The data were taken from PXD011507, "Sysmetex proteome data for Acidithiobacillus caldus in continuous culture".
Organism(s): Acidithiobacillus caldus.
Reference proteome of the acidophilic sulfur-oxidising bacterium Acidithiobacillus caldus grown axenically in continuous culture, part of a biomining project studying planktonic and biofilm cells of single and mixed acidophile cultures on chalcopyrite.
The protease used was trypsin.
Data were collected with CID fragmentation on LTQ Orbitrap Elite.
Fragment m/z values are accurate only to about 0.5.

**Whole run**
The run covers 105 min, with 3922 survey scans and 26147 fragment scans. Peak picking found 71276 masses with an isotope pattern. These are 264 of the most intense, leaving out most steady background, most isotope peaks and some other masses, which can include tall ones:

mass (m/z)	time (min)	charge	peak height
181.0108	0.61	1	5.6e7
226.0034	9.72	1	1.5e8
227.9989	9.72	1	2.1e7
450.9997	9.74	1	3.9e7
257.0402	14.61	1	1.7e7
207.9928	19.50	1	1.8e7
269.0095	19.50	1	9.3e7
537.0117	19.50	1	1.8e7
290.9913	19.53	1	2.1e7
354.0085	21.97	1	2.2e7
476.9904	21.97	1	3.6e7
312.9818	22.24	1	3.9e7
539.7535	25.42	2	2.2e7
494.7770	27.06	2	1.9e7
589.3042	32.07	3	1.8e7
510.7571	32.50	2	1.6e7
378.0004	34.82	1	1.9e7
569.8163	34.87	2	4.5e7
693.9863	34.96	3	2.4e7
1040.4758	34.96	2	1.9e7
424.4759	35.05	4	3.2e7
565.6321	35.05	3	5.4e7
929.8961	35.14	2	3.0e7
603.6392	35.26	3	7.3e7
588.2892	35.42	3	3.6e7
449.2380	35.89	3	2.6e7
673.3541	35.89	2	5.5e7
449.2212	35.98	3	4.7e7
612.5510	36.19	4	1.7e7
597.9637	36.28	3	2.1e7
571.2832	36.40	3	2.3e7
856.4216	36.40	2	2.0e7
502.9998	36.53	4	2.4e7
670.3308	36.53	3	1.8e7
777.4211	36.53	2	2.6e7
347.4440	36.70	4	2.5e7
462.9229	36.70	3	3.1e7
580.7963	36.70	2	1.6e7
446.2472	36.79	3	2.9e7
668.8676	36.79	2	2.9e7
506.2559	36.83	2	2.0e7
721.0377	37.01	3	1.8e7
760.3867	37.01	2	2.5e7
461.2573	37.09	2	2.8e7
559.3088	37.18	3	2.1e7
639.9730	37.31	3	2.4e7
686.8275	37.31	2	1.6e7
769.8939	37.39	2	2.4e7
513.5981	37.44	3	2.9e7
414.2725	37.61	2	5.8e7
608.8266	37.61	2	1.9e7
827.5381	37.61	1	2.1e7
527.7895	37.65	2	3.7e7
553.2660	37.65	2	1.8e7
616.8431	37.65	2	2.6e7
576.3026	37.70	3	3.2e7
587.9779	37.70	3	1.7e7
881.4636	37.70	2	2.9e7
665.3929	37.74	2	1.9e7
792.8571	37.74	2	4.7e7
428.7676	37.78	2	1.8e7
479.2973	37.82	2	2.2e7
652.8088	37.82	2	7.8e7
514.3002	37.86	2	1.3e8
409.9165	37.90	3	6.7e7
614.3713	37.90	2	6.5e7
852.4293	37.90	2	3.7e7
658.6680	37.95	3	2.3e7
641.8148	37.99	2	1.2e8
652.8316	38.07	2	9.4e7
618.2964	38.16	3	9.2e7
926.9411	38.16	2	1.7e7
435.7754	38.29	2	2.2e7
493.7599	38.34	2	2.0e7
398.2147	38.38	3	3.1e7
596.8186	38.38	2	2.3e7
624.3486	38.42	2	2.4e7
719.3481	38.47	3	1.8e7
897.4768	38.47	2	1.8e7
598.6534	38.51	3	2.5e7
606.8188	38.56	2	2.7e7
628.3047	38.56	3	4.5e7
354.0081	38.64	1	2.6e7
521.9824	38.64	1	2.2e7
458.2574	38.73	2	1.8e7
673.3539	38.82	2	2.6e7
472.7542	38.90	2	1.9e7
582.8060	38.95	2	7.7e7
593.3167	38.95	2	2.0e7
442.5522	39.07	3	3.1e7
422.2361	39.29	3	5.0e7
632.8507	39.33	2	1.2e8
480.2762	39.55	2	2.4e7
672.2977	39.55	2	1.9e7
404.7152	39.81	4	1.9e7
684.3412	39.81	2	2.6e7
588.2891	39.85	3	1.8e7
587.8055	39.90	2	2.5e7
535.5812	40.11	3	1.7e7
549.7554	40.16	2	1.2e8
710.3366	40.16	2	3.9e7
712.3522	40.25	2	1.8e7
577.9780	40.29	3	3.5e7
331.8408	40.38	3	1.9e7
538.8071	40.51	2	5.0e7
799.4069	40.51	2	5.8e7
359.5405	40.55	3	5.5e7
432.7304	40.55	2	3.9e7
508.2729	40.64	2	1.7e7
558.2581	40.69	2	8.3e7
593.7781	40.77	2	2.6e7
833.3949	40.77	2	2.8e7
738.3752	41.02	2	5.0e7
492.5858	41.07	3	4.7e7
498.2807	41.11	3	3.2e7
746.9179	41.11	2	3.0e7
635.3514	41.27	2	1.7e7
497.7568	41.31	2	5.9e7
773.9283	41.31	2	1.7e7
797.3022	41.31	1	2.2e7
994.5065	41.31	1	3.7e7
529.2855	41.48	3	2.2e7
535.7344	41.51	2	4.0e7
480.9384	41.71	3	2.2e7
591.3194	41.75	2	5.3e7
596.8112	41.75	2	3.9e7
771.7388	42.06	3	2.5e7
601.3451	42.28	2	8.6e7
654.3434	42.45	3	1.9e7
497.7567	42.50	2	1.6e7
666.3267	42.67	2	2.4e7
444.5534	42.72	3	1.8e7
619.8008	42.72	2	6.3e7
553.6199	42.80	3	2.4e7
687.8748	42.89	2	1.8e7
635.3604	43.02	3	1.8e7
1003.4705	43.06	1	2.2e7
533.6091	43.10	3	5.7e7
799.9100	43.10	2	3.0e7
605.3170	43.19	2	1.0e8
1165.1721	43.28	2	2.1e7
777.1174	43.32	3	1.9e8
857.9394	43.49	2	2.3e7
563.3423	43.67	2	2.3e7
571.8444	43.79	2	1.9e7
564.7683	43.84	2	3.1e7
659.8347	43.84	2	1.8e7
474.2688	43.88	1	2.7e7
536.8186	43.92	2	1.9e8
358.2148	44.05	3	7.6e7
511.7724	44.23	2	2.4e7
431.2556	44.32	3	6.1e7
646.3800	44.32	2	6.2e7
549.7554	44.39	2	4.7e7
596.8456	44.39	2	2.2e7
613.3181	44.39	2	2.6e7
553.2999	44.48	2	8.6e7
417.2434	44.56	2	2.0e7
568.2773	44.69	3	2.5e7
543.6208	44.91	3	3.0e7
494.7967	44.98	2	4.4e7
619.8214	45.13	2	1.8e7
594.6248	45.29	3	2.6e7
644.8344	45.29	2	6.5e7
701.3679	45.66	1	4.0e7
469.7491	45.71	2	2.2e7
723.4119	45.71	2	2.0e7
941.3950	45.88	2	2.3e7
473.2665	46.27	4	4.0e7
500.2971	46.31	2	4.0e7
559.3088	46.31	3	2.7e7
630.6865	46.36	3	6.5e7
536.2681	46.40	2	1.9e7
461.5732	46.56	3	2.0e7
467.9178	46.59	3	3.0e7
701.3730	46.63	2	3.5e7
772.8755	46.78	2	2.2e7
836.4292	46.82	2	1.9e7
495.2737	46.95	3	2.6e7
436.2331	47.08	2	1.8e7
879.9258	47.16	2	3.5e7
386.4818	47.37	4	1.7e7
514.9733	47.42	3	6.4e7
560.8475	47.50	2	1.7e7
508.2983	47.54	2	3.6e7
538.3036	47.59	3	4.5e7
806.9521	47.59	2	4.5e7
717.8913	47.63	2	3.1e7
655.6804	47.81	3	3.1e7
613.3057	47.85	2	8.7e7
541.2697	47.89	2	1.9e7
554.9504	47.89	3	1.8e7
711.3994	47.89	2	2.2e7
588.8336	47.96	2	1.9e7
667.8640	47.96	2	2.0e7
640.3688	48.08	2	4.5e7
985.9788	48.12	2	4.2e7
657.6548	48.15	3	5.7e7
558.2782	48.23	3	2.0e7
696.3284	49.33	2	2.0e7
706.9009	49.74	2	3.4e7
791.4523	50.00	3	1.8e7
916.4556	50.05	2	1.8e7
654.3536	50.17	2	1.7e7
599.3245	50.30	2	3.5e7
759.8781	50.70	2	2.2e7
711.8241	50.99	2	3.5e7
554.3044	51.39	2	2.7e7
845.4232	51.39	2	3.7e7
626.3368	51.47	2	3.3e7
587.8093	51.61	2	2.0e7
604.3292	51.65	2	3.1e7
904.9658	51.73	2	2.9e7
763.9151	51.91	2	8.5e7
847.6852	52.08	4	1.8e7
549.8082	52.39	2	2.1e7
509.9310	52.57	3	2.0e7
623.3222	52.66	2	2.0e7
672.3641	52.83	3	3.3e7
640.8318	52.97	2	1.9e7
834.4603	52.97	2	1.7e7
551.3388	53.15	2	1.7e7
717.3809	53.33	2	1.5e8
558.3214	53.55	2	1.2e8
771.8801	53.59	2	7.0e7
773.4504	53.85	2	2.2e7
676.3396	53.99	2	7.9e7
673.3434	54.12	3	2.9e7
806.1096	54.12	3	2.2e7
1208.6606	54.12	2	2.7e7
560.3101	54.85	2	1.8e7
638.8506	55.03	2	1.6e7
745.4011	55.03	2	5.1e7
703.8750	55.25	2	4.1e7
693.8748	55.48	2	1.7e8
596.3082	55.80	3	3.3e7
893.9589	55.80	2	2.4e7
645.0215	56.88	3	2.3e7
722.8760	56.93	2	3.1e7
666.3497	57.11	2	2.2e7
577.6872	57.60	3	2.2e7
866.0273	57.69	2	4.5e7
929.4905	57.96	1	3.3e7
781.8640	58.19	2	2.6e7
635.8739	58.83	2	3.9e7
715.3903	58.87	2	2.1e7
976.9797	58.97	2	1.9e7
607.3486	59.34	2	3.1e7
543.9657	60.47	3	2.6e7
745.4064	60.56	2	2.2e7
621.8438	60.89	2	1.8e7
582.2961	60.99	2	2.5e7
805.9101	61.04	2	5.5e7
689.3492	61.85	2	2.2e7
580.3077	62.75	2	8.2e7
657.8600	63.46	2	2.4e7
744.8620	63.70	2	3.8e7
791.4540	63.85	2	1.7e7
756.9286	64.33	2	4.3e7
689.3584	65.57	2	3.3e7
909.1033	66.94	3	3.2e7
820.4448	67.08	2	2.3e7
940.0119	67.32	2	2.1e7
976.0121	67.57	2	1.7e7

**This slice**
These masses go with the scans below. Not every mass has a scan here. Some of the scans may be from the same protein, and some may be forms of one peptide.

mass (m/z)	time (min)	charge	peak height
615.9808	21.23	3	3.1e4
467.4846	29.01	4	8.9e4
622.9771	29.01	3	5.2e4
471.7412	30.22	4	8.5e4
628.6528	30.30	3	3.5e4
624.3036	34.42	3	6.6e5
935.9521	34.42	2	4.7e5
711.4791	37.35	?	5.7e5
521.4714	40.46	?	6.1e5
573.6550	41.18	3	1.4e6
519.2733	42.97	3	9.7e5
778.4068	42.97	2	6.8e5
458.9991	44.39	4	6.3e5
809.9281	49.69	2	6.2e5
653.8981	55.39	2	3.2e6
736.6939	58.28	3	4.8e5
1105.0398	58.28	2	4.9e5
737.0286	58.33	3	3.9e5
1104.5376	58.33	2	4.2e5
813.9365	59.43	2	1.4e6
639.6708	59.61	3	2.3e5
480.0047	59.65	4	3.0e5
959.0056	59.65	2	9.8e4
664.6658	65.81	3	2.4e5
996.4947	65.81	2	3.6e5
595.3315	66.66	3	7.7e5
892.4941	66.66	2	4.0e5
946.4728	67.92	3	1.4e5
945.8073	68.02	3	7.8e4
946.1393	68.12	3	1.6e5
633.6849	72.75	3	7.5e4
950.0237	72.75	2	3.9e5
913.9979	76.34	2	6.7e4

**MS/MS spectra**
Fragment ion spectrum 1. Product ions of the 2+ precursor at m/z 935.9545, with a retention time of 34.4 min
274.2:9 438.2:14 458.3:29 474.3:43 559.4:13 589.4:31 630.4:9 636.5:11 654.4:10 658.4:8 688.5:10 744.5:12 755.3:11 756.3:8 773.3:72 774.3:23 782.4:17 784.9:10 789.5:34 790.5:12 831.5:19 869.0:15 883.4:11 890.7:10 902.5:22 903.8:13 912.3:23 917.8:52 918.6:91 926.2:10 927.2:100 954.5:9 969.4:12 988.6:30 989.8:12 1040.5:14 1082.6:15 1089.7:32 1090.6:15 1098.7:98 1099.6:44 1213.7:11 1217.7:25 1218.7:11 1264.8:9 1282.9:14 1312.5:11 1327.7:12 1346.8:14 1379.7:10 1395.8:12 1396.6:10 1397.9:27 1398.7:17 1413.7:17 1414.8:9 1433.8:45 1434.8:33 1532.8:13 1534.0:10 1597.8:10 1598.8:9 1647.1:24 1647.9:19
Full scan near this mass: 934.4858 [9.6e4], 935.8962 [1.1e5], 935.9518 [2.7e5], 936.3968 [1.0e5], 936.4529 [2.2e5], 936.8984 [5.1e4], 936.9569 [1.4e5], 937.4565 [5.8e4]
Plausible peptides:
  HSNVSEQTAQTVDAEVR [firm]
Assignments: [(274.2, "y2"), (474.3, "y4"), (589.4, "y5"), (688.5, "y6"), (789.5, "y7"), (917.8, "y8"), (988.6, "y9"), (1089.7, "y10"), (1217.7, "y11"), (1346.8, "y12"), (1433.8, "y13"), (1532.8, "y14"), (438.2, "b4"), (654.4, "b6"), (782.4, "b7"), (883.4, "b8"), (954.5, "b9"), (1082.6, "b10"), (1397.9, "b13"), (1597.8, "b15"), (636.5, "b6-H2O"), (1379.7, "b13-H2O"), (927.2, "precursor-H2O++"), (790.5, "y7 isotope"), (989.8, "y9 isotope"), (1090.6, "y10 isotope"), (1218.7, "y11 isotope"), (1398.7, "b13 isotope"), (1434.8, "y13 isotope"), (1534.0, "y14 isotope"), (1598.8, "b15 isotope")]

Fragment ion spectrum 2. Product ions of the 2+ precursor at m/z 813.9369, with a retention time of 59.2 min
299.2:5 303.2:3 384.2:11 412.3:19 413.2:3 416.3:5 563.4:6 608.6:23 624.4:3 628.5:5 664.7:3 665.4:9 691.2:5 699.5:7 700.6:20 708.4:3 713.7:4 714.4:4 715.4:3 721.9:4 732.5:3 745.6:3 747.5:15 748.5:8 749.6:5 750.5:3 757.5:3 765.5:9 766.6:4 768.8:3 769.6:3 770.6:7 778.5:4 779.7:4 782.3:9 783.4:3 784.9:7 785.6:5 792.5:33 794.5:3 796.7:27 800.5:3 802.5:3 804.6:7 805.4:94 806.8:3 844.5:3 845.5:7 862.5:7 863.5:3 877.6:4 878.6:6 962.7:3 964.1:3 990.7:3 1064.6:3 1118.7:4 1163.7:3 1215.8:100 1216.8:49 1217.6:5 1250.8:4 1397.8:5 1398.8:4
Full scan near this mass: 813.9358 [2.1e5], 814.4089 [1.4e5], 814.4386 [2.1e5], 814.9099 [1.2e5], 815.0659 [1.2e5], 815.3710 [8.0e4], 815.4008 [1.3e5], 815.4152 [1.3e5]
Plausible peptides:
  SPNIPQLENFALQR [firm]
Assignments: [(303.2, "y2"), (416.3, "y3"), (877.6, "y7"), (990.7, "y8"), (1118.7, "y9"), (1215.8, "y10"), (608.6, "y10++"), (721.9, "y12++"), (770.6, "y13++"), (299.2, "b3"), (412.3, "b4"), (732.5, "b7-H2O"), (862.5, "b8-NH3"), (384.2, "a4"), (805.4, "precursor-H2O++"), (413.2, "b4 isotope"), (863.5, "b8-NH3 isotope"), (1216.8, "y10 isotope")]

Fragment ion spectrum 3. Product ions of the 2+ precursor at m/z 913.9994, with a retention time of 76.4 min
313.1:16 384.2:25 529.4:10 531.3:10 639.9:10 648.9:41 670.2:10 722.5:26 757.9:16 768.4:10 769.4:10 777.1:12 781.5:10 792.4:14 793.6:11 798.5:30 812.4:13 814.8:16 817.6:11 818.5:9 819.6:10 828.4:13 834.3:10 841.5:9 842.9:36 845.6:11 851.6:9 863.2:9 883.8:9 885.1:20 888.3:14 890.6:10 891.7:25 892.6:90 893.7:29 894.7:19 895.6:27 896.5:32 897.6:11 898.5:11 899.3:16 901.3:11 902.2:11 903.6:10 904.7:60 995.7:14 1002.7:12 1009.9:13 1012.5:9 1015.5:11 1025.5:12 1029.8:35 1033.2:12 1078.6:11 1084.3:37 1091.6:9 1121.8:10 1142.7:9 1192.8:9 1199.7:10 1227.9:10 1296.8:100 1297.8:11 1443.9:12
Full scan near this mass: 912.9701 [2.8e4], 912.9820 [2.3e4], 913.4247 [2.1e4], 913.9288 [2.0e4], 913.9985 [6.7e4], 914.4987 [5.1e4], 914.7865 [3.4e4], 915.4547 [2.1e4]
Plausible peptides:
  [+43.0058]-VGLAFPGFVDHDGVLLK [good]
Assignments: [(529.4, "y5"), (781.5, "y7"), (896.5, "y8"), (995.7, "y9"), (1142.7, "y10"), (1199.7, "y11"), (1296.8, "y12"), (648.9, "y12++"), (1443.9, "y13"), (722.5, "y13++"), (757.9, "y14++"), (842.9, "y16++"), (313.1, "b3"), (384.2, "b4"), (531.3, "b5"), (904.7, "precursor-H2O++"), (897.6, "y8 isotope"), (1297.8, "y12 isotope")]

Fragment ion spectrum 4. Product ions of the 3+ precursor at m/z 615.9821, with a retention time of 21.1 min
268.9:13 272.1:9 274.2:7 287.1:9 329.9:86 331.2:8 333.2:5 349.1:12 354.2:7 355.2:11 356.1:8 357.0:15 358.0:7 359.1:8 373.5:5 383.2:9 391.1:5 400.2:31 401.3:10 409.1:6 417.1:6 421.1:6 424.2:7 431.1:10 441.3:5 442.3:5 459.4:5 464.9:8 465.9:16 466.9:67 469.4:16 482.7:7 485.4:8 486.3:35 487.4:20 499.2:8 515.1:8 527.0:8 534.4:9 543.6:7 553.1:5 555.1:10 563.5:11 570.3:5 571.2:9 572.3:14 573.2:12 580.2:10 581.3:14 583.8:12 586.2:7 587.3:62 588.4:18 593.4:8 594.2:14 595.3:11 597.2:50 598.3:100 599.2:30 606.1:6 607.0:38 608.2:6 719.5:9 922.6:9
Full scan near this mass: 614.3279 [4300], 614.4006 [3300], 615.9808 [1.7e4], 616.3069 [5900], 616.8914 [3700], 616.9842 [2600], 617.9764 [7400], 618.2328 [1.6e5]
Plausible peptides: unidentified

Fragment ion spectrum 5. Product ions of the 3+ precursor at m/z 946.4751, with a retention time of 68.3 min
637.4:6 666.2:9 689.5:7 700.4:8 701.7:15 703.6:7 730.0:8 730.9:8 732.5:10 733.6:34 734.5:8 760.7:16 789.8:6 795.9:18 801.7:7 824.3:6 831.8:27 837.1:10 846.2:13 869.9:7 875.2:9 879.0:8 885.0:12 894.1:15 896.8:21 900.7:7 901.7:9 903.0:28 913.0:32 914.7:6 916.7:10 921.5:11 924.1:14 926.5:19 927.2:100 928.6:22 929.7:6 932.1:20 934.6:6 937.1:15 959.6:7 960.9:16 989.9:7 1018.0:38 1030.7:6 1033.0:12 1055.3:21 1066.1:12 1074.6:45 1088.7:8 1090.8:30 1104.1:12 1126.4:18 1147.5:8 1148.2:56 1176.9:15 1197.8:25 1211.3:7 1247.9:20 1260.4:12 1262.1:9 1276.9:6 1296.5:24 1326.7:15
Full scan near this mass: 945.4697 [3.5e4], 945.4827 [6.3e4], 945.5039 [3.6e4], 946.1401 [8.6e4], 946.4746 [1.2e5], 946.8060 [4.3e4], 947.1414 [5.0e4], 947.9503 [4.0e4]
Plausible peptides:
  IAEEVFLNQMTTGAGN[+0.9840]DIERATDLAR via the M+1 peak [fair]
Assignments: [(701.7, "y13++"), (831.8, "y16++"), (960.9, "y18++"), (1074.6, "y20++"), (1148.2, "y21++"), (1197.8, "y22++"), (1262.1, "y23++"), (1326.7, "y24++"), (885.0, "y24+++"), (689.5, "b6"), (1296.5, "b24++"), (896.8, "y17++ or b17++"), (1018.0, "y19++ or b19++")]

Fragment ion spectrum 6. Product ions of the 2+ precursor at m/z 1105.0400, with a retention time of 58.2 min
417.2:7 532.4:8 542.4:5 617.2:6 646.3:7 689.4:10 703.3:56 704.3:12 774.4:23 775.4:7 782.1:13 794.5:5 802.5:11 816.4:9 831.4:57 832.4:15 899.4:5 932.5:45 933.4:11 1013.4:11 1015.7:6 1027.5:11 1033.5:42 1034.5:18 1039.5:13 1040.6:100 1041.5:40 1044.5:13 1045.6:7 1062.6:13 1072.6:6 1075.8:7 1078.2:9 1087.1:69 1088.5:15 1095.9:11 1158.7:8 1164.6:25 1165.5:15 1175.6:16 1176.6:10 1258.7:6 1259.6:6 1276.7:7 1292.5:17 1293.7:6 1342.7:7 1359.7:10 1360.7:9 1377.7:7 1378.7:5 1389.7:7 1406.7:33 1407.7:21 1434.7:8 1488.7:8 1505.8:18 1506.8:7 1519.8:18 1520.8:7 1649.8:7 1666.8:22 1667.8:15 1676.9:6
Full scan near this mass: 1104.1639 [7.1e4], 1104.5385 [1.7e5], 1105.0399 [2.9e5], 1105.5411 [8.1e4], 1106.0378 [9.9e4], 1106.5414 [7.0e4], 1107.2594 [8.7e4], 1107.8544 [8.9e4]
Plausible peptides:
  IAEEVFLNQMTTGAGNDIER via the M+1 peak [firm]
Assignments: [(417.2, "y3"), (532.4, "y4"), (646.3, "y5"), (703.3, "y6"), (774.4, "y7"), (831.4, "y8"), (932.5, "y9"), (1033.5, "y10"), (1164.6, "y11"), (1292.5, "y12"), (1406.7, "y13"), (1519.8, "y14"), (1666.8, "y15"), (542.4, "b5"), (689.4, "b6"), (802.5, "b7"), (1044.5, "b9"), (1175.6, "b10"), (1276.7, "b11"), (1377.7, "b12"), (1434.7, "b13"), (1505.8, "b14"), (1676.9, "b16"), (1389.7, "y13-NH3"), (1649.8, "y15-NH3"), (899.4, "b8-NH3"), (1027.5, "b9-NH3"), (1158.7, "b10-NH3"), (1258.7, "b11-H2O"), (1359.7, "b12-H2O"), (1488.7, "b14-NH3"), (704.3, "y6 isotope"), (775.4, "y7 isotope"), (832.4, "y8 isotope"), (933.4, "y9 isotope"), (1034.5, "y10 isotope"), (1045.6, "b9 isotope"), (1165.5, "y11 isotope"), (1176.6, "b10 isotope"), (1293.7, "y12 isotope"), (1378.7, "b12 isotope"), (1407.7, "y13 isotope"), (1506.8, "b14 isotope"), (1520.8, "y14 isotope"), (1667.8, "y15 isotope")]

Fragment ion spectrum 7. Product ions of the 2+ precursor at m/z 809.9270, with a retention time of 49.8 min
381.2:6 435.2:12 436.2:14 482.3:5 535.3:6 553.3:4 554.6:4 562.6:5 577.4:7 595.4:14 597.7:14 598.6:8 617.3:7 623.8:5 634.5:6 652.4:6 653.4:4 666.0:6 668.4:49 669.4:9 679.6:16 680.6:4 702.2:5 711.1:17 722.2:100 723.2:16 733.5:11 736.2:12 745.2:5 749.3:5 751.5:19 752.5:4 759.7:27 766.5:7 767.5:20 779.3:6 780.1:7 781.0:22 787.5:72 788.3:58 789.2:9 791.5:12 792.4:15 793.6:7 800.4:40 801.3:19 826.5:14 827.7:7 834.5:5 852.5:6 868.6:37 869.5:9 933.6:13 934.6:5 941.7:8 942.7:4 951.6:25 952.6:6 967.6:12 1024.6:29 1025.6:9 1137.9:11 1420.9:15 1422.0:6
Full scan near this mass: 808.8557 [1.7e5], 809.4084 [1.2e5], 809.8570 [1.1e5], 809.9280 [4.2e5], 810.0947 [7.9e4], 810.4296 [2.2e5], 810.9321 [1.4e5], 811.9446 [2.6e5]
Plausible peptides:
  TPPADLGVTVPASVSAH [firm]
Assignments: [(668.4, "y7"), (767.5, "y8"), (868.6, "y9"), (967.6, "y10"), (1024.6, "y11"), (1137.9, "y12"), (1420.9, "y15"), (711.1, "y15++"), (759.7, "y16++"), (595.4, "b6"), (652.4, "b7"), (751.5, "b8"), (852.5, "b9"), (951.6, "b10"), (553.3, "y6-H2O"), (577.4, "b6-H2O"), (634.5, "b7-H2O"), (733.5, "b8-H2O"), (834.5, "b9-H2O"), (933.6, "b10-H2O"), (669.4, "y7 isotope"), (752.5, "b8 isotope"), (869.5, "y9 isotope"), (952.6, "b10 isotope"), (1025.6, "y11 isotope"), (1422.0, "y15 isotope")]

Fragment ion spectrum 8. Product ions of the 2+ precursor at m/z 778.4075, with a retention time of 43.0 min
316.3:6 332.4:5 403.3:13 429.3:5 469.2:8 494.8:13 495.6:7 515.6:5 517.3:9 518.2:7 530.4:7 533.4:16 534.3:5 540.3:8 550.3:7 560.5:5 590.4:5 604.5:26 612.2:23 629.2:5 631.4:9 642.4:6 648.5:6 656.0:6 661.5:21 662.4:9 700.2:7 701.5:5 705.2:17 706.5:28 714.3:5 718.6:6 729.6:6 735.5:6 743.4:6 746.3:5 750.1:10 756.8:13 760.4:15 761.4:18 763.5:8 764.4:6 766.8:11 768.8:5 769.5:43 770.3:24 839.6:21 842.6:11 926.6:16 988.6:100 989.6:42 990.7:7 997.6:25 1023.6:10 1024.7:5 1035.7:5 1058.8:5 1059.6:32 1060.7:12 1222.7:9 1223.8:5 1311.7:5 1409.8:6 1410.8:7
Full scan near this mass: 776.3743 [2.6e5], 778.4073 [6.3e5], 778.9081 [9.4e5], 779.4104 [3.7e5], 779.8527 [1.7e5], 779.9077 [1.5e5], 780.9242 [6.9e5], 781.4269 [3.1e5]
Plausible peptides:
  FSVYAPKDDSSLVK [firm]
Assignments: [(533.4, "y5"), (648.5, "y6"), (763.5, "y7"), (988.6, "y9"), (494.8, "y9++"), (1059.6, "y10"), (530.4, "y10++"), (1222.7, "y11"), (612.2, "y11++"), (661.5, "y12++"), (705.2, "y13++"), (1023.6, "b9"), (1409.8, "b13"), (429.3, "y4-NH3"), (631.4, "y6-NH3"), (746.3, "y7-NH3"), (316.3, "b3-H2O"), (550.3, "b5-H2O"), (469.2, "a4"), (540.3, "a5"), (769.5, "precursor-H2O++"), (534.3, "y5 isotope"), (989.6, "y9 isotope"), (1024.7, "b9 isotope"), (1060.7, "y10 isotope"), (1223.8, "y11 isotope")]

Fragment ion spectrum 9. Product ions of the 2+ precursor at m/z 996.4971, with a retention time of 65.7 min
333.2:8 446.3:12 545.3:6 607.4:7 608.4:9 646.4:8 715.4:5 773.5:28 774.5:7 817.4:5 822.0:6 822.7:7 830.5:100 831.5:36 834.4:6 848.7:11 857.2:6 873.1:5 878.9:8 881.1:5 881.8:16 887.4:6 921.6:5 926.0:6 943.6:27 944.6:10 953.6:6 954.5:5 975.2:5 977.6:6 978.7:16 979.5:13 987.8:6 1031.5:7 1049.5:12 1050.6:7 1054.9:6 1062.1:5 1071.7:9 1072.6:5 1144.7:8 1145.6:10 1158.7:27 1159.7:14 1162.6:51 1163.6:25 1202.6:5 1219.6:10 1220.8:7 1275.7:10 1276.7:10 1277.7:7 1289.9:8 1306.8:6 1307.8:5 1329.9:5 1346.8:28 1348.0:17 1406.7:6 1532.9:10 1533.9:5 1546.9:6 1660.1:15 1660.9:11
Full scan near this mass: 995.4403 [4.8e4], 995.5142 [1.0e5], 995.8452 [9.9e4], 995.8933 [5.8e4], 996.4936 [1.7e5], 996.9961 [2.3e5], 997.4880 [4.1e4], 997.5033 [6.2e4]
Plausible peptides:
  MVTQWGMSQIGPMVIGEK [firm]
Assignments: [(333.2, "y3"), (446.3, "y4"), (545.3, "y5"), (773.5, "y7"), (830.5, "y8"), (943.6, "y9"), (1071.7, "y10"), (1158.7, "y11"), (1346.8, "y13"), (1532.9, "y14"), (1660.9, "y15"), (881.8, "y16++"), (646.4, "b5"), (834.4, "b7"), (921.6, "b8"), (1049.5, "b9"), (1162.6, "b10"), (1219.6, "b11"), (1546.9, "b14"), (1660.1, "b15"), (822.0, "y15-H2O++"), (817.4, "b7-NH3"), (1031.5, "b9-H2O"), (1144.7, "b10-H2O"), (1145.6, "b10-NH3"), (1202.6, "b11-NH3"), (987.8, "precursor-H2O++"), (774.5, "y7 isotope"), (831.5, "y8 isotope"), (944.6, "y9 isotope"), (1050.6, "b9 isotope"), (1072.6, "y10 isotope"), (1159.7, "y11 isotope"), (1163.6, "b10 isotope"), (1220.8, "b11 isotope"), (1533.9, "y14 isotope")]

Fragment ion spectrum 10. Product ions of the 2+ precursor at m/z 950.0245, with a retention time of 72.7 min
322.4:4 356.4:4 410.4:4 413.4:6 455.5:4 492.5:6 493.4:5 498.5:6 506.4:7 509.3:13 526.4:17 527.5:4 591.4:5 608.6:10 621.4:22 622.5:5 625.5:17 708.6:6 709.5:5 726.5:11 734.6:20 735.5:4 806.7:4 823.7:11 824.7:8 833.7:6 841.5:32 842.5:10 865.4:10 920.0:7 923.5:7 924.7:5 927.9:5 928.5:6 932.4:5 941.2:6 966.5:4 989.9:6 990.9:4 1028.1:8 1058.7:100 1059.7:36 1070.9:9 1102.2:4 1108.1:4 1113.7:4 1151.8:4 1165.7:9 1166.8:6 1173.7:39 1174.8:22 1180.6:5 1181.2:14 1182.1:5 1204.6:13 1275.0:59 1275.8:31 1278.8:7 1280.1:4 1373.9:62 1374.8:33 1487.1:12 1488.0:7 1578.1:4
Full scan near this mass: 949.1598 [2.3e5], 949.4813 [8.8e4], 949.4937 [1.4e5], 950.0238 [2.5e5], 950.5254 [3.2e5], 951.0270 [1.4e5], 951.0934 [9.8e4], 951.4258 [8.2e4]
Plausible peptides:
  AVNQIVTDPQVIDALFR [firm]
Assignments: [(322.4, "y2"), (506.4, "y4"), (621.4, "y5"), (734.6, "y6"), (833.7, "y7"), (1058.7, "y9"), (1173.7, "y10"), (1275.0, "y11"), (1373.9, "y12"), (1487.1, "y13"), (865.4, "y15++"), (413.4, "b4"), (526.4, "b5"), (625.5, "b6"), (726.5, "b7"), (841.5, "b8"), (1165.7, "b11"), (1278.8, "b12"), (509.3, "b5-NH3"), (608.6, "b6-NH3"), (708.6, "b7-H2O"), (498.5, "a5"), (941.2, "precursor-H2O++"), (527.5, "b5 isotope"), (622.5, "y5 isotope"), (735.5, "y6 isotope"), (842.5, "b8 isotope"), (1059.7, "y9 isotope"), (1166.8, "b11 isotope"), (1174.8, "y10 isotope"), (1275.8, "y11 isotope"), (1374.8, "y12 isotope"), (1488.0, "y13 isotope")]

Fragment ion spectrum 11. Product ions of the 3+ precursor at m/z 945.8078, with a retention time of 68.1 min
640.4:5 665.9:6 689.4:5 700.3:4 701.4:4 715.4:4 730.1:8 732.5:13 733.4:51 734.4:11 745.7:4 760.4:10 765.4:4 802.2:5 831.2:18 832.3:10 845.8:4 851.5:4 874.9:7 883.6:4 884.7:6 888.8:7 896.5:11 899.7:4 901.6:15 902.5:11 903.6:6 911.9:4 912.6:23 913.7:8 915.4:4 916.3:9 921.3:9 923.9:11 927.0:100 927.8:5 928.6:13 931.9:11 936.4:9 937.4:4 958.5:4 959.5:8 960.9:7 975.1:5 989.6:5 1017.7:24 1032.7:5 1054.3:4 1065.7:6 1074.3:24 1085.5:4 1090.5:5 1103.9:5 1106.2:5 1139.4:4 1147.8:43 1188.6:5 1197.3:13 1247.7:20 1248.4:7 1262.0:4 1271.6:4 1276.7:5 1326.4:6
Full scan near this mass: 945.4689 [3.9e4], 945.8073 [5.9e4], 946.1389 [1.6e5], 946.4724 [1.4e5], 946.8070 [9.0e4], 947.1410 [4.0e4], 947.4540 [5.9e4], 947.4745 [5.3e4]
Plausible peptides:
  IAEEVFLNQMTTGAGNDIERATDLAR [firm]
Assignments: [(701.4, "y13++"), (730.1, "y14++"), (831.2, "y16++"), (1074.3, "y20++"), (1147.8, "y21++"), (1197.3, "y22++"), (1326.4, "y24++"), (689.4, "b6"), (916.3, "b8"), (1276.7, "b11"), (896.5, "y17++ or b17++"), (1017.7, "y19++ or b19++")]

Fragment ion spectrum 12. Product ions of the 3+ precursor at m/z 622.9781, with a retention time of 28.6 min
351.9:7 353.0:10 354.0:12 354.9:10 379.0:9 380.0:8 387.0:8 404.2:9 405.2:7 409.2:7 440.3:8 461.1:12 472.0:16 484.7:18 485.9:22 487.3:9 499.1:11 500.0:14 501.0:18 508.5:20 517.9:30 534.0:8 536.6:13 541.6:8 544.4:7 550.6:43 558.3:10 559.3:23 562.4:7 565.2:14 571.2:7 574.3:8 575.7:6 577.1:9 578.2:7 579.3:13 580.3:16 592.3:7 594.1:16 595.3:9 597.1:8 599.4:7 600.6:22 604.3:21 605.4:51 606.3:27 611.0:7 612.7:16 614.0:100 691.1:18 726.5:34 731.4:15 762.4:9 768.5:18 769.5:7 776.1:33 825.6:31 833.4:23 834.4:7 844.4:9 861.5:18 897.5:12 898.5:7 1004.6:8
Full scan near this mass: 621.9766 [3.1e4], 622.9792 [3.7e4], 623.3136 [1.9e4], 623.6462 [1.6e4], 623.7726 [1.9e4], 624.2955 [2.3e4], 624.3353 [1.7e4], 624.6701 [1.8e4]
Plausible peptides:
  [-17.0265]-QRETTAYHESGHAVVAK [firm]
Assignments: [(487.3, "y5"), (768.5, "y8"), (897.5, "y9"), (833.4, "b7"), (485.9, "b8++"), (550.6, "b9++"), (594.1, "b10++"), (691.1, "b12++"), (461.1, "b12+++"), (726.5, "b13++"), (776.1, "b14++"), (825.6, "b15++"), (440.3, "y9-H2O++"), (517.9, "y10++ or b14+++"), (769.5, "y8 isotope"), (834.4, "b7 isotope"), (898.5, "y9 isotope")]

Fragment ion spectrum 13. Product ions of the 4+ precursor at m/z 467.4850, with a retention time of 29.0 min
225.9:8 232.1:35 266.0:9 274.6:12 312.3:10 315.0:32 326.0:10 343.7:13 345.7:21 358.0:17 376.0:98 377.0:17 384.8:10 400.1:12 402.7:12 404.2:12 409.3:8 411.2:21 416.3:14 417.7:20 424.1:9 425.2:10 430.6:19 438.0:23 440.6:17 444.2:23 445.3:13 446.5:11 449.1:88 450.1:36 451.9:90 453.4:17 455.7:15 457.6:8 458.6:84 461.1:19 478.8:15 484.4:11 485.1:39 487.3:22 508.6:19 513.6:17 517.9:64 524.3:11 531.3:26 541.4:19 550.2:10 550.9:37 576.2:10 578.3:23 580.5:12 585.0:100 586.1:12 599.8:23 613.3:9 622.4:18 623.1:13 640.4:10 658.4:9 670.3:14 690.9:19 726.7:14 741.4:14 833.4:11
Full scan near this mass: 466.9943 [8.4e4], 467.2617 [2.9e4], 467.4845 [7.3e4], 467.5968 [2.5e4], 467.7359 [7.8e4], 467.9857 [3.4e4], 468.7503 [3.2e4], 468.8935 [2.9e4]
Same neutral mass as scan 12, at another charge and at about the same time. Recurring here: scan 12's b7, b9++, b12++ and y5.
Plausible peptides:
  [-17.0265]-QRETTAYHESGHAVVAK [good]
Assignments: [(416.3, "y4"), (487.3, "y5"), (384.8, "y8++"), (449.1, "y9++"), (517.9, "y10++"), (670.3, "b6"), (833.4, "b7"), (550.2, "b9++"), (622.4, "b11++"), (690.9, "b12++")]

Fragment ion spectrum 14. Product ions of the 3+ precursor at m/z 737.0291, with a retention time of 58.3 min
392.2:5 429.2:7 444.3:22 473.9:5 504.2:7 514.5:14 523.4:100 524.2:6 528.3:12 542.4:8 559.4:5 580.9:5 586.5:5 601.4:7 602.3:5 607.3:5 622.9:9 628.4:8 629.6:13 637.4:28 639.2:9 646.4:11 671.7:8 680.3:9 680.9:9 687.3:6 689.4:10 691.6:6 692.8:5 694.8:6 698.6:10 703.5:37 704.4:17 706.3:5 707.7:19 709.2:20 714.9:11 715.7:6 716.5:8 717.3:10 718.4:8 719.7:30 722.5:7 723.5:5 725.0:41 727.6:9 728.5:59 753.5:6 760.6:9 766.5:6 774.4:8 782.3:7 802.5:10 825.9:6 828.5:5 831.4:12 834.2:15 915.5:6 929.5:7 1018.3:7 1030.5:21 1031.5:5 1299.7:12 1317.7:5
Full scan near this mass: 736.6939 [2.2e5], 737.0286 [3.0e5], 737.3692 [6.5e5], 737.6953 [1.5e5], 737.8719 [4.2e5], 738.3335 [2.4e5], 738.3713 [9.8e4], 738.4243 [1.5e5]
Plausible peptides:
  IAEEVFLN[+0.9840]QMTTGAGNDIER [tentative]
  IAEEVFLNQ[+0.9840]MTTGAGNDIER [speculative]
  IAEEVFLNQMTTGAGNDIER via the M+1 peak [speculative]
Deamidation and a 13C precursor both add about 1 Da.
Assignments, taking the likeliest candidate: [(646.4, "y5"), (703.5, "y6"), (774.4, "y7"), (831.4, "y8"), (542.4, "b5"), (689.4, "b6"), (802.5, "b7"), (523.4, "b9++"), (639.2, "b11++"), (628.4, "y5-H2O"), (915.5, "y9-NH3"), (680.9, "b12-H2O++")]

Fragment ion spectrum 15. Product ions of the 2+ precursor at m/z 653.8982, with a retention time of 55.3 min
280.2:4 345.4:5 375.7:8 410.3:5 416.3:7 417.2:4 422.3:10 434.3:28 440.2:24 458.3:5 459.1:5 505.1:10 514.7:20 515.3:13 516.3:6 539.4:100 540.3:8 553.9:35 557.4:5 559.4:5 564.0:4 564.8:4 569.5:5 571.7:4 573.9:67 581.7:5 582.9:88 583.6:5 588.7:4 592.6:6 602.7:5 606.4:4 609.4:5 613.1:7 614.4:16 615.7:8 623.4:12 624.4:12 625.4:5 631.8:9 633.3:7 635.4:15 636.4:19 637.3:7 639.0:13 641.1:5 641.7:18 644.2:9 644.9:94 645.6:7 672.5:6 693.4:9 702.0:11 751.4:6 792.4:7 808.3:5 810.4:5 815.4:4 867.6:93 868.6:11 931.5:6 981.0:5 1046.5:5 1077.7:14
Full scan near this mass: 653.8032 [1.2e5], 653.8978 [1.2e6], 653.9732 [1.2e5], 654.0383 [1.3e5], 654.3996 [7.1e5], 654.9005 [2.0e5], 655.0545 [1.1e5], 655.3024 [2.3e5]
Plausible peptides:
  AASPLPGVVVAAVR [firm]
Assignments: [(416.3, "y4"), (515.3, "y5"), (614.4, "y6"), (867.6, "y9"), (434.3, "y9++"), (1077.7, "y11"), (539.4, "y11++"), (582.9, "y12++"), (440.2, "b5"), (693.4, "b8"), (792.4, "b9"), (573.9, "y12-H2O++"), (422.3, "b5-H2O"), (644.9, "precursor-H2O++"), (516.3, "y5 isotope"), (868.6, "y9 isotope")]

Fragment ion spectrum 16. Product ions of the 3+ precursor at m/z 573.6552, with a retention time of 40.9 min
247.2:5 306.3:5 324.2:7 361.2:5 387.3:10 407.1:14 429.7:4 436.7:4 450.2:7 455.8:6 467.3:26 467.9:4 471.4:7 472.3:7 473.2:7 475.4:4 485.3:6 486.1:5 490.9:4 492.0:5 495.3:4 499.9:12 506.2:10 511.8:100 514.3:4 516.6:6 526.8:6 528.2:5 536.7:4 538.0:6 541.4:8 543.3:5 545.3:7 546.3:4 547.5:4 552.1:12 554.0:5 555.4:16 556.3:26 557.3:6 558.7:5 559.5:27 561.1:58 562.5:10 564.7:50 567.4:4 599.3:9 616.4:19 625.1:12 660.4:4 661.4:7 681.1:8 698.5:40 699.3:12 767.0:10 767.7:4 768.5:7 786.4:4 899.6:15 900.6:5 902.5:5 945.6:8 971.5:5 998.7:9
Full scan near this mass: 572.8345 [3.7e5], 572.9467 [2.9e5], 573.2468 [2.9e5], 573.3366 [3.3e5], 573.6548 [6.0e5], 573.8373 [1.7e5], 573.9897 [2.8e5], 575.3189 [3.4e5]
Plausible peptides:
  SVHFQPIPSQPGLRR [firm]
Assignments: [(407.1, "y7++"), (455.8, "y8++"), (561.1, "y10++"), (625.1, "y11++"), (698.5, "y12++"), (767.0, "y13++"), (511.8, "y13+++"), (324.2, "b3"), (471.4, "b4"), (599.3, "b5")]

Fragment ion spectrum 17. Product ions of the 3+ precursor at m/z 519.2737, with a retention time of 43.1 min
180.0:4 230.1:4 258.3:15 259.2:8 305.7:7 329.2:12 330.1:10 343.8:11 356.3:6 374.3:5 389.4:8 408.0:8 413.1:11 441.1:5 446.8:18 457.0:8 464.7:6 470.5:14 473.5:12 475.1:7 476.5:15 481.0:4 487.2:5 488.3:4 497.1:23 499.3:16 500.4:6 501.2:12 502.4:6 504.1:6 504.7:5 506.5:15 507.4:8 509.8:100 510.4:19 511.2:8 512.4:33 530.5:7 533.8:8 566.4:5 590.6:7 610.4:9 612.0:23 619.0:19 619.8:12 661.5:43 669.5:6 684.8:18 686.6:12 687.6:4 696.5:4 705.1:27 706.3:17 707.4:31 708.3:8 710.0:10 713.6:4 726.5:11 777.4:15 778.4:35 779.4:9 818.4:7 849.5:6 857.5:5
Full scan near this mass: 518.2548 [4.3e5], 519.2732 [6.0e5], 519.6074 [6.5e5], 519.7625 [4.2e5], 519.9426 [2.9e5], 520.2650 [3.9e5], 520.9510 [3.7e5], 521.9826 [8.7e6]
Same neutral mass as scan 8, at another charge and at about the same time. Recurring here: scan 8's y10++, y11++, y12++ and y13++.
Plausible peptides:
  FSVYAPKDDSSLVK [good]
Assignments: [(530.5, "y10++"), (612.0, "y11++"), (661.5, "y12++"), (705.1, "y13++"), (470.5, "y13+++"), (497.1, "b4"), (512.4, "b9++")]

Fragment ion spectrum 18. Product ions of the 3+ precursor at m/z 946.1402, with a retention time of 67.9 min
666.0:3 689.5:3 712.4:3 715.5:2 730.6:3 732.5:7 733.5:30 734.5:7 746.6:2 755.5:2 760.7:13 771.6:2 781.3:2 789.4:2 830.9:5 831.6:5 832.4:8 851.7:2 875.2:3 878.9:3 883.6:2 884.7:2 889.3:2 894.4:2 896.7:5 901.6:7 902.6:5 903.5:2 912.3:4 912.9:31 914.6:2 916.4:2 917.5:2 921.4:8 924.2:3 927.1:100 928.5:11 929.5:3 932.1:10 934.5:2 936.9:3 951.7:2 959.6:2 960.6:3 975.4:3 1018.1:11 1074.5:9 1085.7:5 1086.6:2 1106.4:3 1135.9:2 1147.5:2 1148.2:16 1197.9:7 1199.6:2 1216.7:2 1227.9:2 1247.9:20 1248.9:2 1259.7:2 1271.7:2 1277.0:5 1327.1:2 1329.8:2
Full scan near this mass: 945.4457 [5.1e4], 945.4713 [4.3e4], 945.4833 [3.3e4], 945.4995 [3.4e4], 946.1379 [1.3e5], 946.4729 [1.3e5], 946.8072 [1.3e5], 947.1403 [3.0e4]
Plausible peptides:
  IAEEVFLNQMTTGAGN[+0.9840]DIERATDLAR [speculative]
  IAEEVFLN[+0.9840]QMTTGAGNDIERATDLAR [speculative]
  IAEEVFLNQ[+0.9840]MTTGAGNDIERATDLAR [speculative]
The doubt is over which residue is modified.
Assignments, taking the likeliest candidate: [(730.6, "y14++"), (831.6, "y16++"), (1074.5, "y20++"), (1148.2, "y21++"), (916.4, "b8"), (1018.1, "y19++ or b19++")]

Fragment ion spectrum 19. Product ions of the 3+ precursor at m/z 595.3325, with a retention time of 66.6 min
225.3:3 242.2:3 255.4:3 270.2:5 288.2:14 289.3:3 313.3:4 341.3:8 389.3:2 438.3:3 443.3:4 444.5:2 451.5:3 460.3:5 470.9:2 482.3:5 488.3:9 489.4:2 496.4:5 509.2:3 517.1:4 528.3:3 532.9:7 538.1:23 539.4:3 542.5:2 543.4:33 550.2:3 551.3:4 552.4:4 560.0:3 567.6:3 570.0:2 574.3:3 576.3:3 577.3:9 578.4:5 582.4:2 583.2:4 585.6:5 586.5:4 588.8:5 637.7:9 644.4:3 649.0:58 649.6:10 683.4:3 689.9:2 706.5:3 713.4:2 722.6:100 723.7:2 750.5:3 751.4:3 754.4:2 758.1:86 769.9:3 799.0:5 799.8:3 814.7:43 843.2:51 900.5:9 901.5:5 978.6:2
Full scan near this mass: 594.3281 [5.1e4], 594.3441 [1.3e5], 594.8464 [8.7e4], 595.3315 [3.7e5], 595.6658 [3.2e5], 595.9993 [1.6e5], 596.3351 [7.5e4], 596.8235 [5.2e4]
Compared with scan 3, the neutral mass is about 43.01 Da lighter. Recurring here: that scan's y12++, y13++, y14++ and y16++. Moved by the same mass: that scan's b3 to 270.2, b4 to 341.3, b5 to 488.3.
Plausible peptides:
  VGLAFPGFVDHDGVLLK [good]
Assignments: [(644.4, "y6"), (649.0, "y12++"), (722.6, "y13++"), (758.1, "y14++"), (814.7, "y15++"), (543.4, "y15+++"), (843.2, "y16++"), (270.2, "b3"), (341.3, "b4"), (488.3, "b5"), (489.4, "b5 isotope")]

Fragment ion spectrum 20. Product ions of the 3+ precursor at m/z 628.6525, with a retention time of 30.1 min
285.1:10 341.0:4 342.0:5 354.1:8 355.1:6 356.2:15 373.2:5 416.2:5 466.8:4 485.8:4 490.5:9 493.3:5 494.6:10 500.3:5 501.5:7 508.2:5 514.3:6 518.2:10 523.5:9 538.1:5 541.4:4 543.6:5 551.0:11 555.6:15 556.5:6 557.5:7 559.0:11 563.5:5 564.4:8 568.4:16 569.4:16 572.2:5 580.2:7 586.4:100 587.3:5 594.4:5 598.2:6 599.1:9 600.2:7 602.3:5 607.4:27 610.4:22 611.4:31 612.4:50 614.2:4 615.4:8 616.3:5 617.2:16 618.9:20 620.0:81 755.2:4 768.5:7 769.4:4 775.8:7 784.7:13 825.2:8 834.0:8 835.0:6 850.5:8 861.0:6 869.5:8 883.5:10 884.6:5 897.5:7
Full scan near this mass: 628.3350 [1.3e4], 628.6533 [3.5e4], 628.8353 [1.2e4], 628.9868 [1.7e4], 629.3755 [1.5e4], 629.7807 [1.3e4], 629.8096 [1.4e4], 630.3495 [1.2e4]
Against scan 12, this peptide measures about 17.02 Da heavier. Recurring here: scan 12's y8 and y9. Moved by the same mass, divided by the ion's charge: scan 12's b7 to 850.5, b8++ to 494.6, b9++ to 559.0, b10++ to 602.3, b14++ to 784.7.
Plausible peptides:
  QRETTAYHESGHAVVAK [firm]
Assignments: [(416.2, "y4"), (768.5, "y8"), (897.5, "y9"), (518.2, "y10++"), (586.4, "y16+++"), (285.1, "b2"), (850.5, "b7"), (494.6, "b8++"), (559.0, "b9++"), (602.3, "b10++"), (490.5, "b13+++"), (784.7, "b14++"), (523.5, "b14+++"), (834.0, "b15++"), (607.4, "y6-NH3"), (599.1, "y11++ or b5-NH3"), (769.4, "y8 isotope")]

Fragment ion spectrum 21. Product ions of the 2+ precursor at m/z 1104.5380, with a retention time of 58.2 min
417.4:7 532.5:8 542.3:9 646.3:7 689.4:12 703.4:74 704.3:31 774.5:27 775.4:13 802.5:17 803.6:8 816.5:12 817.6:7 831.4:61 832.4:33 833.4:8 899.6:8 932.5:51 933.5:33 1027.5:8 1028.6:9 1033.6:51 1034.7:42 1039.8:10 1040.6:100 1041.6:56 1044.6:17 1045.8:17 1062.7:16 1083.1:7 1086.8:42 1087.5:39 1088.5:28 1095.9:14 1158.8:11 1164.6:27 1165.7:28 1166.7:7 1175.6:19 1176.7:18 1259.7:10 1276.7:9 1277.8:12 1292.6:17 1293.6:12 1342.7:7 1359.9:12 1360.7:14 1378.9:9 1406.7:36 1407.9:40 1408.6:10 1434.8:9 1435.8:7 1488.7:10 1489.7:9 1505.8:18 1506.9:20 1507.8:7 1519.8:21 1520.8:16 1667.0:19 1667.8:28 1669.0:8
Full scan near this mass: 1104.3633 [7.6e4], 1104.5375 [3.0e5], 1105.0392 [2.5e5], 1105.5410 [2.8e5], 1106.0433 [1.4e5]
Plausible peptides:
  IAEEVFLNQMTTGAGNDIER [firm]
Assignments: [(417.4, "y3"), (532.5, "y4"), (646.3, "y5"), (703.4, "y6"), (774.5, "y7"), (831.4, "y8"), (932.5, "y9"), (1033.6, "y10"), (1164.6, "y11"), (1292.6, "y12"), (1406.7, "y13"), (1519.8, "y14"), (1667.0, "y15"), (542.3, "b5"), (689.4, "b6"), (802.5, "b7"), (1044.6, "b9"), (1175.6, "b10"), (1276.7, "b11"), (1434.8, "b13"), (1505.8, "b14"), (899.6, "b8-NH3"), (1027.5, "b9-NH3"), (1259.7, "b11-NH3"), (1360.7, "b12-NH3"), (1488.7, "b14-NH3"), (1095.9, "precursor-H2O++"), (704.3, "y6 isotope"), (775.4, "y7 isotope"), (803.6, "b7 isotope"), (832.4, "y8 isotope"), (933.5, "y9 isotope"), (1034.7, "y10 isotope"), (1176.7, "b10 isotope"), (1293.6, "y12 isotope"), (1407.9, "y13 isotope"), (1435.8, "b13 isotope"), (1489.7, "b14-NH3 isotope"), (1506.9, "b14 isotope"), (1520.8, "y14 isotope")]

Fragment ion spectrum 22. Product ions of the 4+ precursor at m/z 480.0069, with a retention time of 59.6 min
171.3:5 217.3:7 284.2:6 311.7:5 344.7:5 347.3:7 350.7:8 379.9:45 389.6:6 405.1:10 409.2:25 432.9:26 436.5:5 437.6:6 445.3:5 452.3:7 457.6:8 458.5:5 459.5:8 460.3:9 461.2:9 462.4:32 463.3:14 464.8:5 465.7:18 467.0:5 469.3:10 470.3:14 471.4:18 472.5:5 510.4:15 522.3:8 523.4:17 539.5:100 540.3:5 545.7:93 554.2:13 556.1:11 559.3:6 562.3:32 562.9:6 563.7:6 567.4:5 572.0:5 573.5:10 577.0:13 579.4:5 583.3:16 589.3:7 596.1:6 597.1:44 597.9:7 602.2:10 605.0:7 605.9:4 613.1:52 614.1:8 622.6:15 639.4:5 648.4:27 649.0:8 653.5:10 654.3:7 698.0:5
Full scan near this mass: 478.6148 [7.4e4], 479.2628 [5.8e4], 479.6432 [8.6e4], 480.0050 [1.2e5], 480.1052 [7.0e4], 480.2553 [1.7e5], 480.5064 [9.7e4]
Plausible peptides:
  LGLPAAVATWQSMAHHAR [firm]
Assignments: [(469.3, "y8++"), (562.3, "y9++"), (613.1, "y10++"), (409.2, "y10+++"), (648.4, "y11++"), (698.0, "y12++"), (465.7, "y12+++"), (583.3, "y16+++"), (602.2, "y17+++"), (171.3, "b2"), (284.2, "b3"), (452.3, "b5"), (523.4, "b6"), (545.7, "y15+++ or b11-H2O++")]

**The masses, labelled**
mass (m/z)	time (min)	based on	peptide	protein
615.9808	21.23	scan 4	unassigned	-
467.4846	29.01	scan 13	[-17.0265]-QRETTAYHESGHAVVAK	ftsH
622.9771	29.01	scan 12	[-17.0265]-QRETTAYHESGHAVVAK	ftsH
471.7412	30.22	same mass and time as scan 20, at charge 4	QRETTAYHESGHAVVAK	ftsH
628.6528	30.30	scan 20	QRETTAYHESGHAVVAK	ftsH
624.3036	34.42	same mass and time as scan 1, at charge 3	HSNVSEQTAQTVDAEVR	ftsH
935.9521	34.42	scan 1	HSNVSEQTAQTVDAEVR	ftsH
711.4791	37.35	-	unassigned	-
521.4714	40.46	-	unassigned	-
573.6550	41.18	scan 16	SVHFQPIPSQPGLRR	pheT
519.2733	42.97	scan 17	FSVYAPKDDSSLVK	ftsH
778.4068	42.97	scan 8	FSVYAPKDDSSLVK	ftsH
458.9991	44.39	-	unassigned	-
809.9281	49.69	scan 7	TPPADLGVTVPASVSAH	Lipoprotein (A0A1E7YQP2)
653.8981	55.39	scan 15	AASPLPGVVVAAVR	pheT
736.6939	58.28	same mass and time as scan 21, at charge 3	IAEEVFLNQMTTGAGNDIER	ftsH
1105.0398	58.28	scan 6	IAEEVFLNQMTTGAGNDIER via the M+1 peak	ftsH
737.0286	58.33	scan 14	IAEEVFLN[+0.9840]QMTTGAGNDIER (uncertain)	ftsH
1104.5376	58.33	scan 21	IAEEVFLNQMTTGAGNDIER	ftsH
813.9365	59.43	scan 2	SPNIPQLENFALQR	Sugar kinase (A0A1E7YMD2)
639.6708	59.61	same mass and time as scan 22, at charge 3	LGLPAAVATWQSMAHHAR	pheT
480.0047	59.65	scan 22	LGLPAAVATWQSMAHHAR	pheT
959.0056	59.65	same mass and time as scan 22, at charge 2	LGLPAAVATWQSMAHHAR	pheT
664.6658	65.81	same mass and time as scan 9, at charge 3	MVTQWGMSQIGPMVIGEK	ftsH
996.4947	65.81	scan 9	MVTQWGMSQIGPMVIGEK	ftsH
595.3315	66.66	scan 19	VGLAFPGFVDHDGVLLK	Sugar kinase (A0A1E7YMD2)
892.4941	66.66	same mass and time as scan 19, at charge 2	VGLAFPGFVDHDGVLLK	Sugar kinase (A0A1E7YMD2)
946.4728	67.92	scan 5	IAEEVFLNQMTTGAGN[+0.9840]DIERATDLAR via the M+1 peak (uncertain)	ftsH, if the peptide is right
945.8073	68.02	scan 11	IAEEVFLNQMTTGAGNDIERATDLAR	ftsH
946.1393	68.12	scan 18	IAEEVFLNQMTTGAGN[+0.9840]DIERATDLAR (only a guess)	ftsH, if the peptide is right
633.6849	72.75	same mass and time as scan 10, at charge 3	AVNQIVTDPQVIDALFR	Lipoprotein (A0A1E7YQP2)
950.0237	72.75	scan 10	AVNQIVTDPQVIDALFR	Lipoprotein (A0A1E7YQP2)
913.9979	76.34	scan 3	[+43.0058]-VGLAFPGFVDHDGVLLK	Sugar kinase (A0A1E7YMD2)

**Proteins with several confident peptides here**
- Scans 1, 6, 8, 9, 11, 12, 13, 14, 17, 20 and 21: 6 peptides of ATP-dependent zinc metalloprotease FtsH (ftsH, A0A1E7YRT0). These scans cover residues 70-83, 413-429, 480-505, 507-524 and 537-553 of its 639 residues. Scans 5 and 18 may belong here too.
- Scans 2, 3 and 19: 2 peptides of Sugar kinase (BAE27_08805, A0A1E7YMD2). These scans cover residues 74-104 of its 315 residues.
- Scans 7 and 10: 2 peptides of Lipoprotein (BAE27_02335, A0A1E7YQP2). These scans cover residues 183-199 and 204-220 of its 220 residues.
- Scans 15, 16 and 22: 3 peptides of Phenylalanine--tRNA ligase beta subunit (pheT, A0A1E7YRB0). These scans cover residues 39-52, 376-393 and 693-707 of its 796 residues.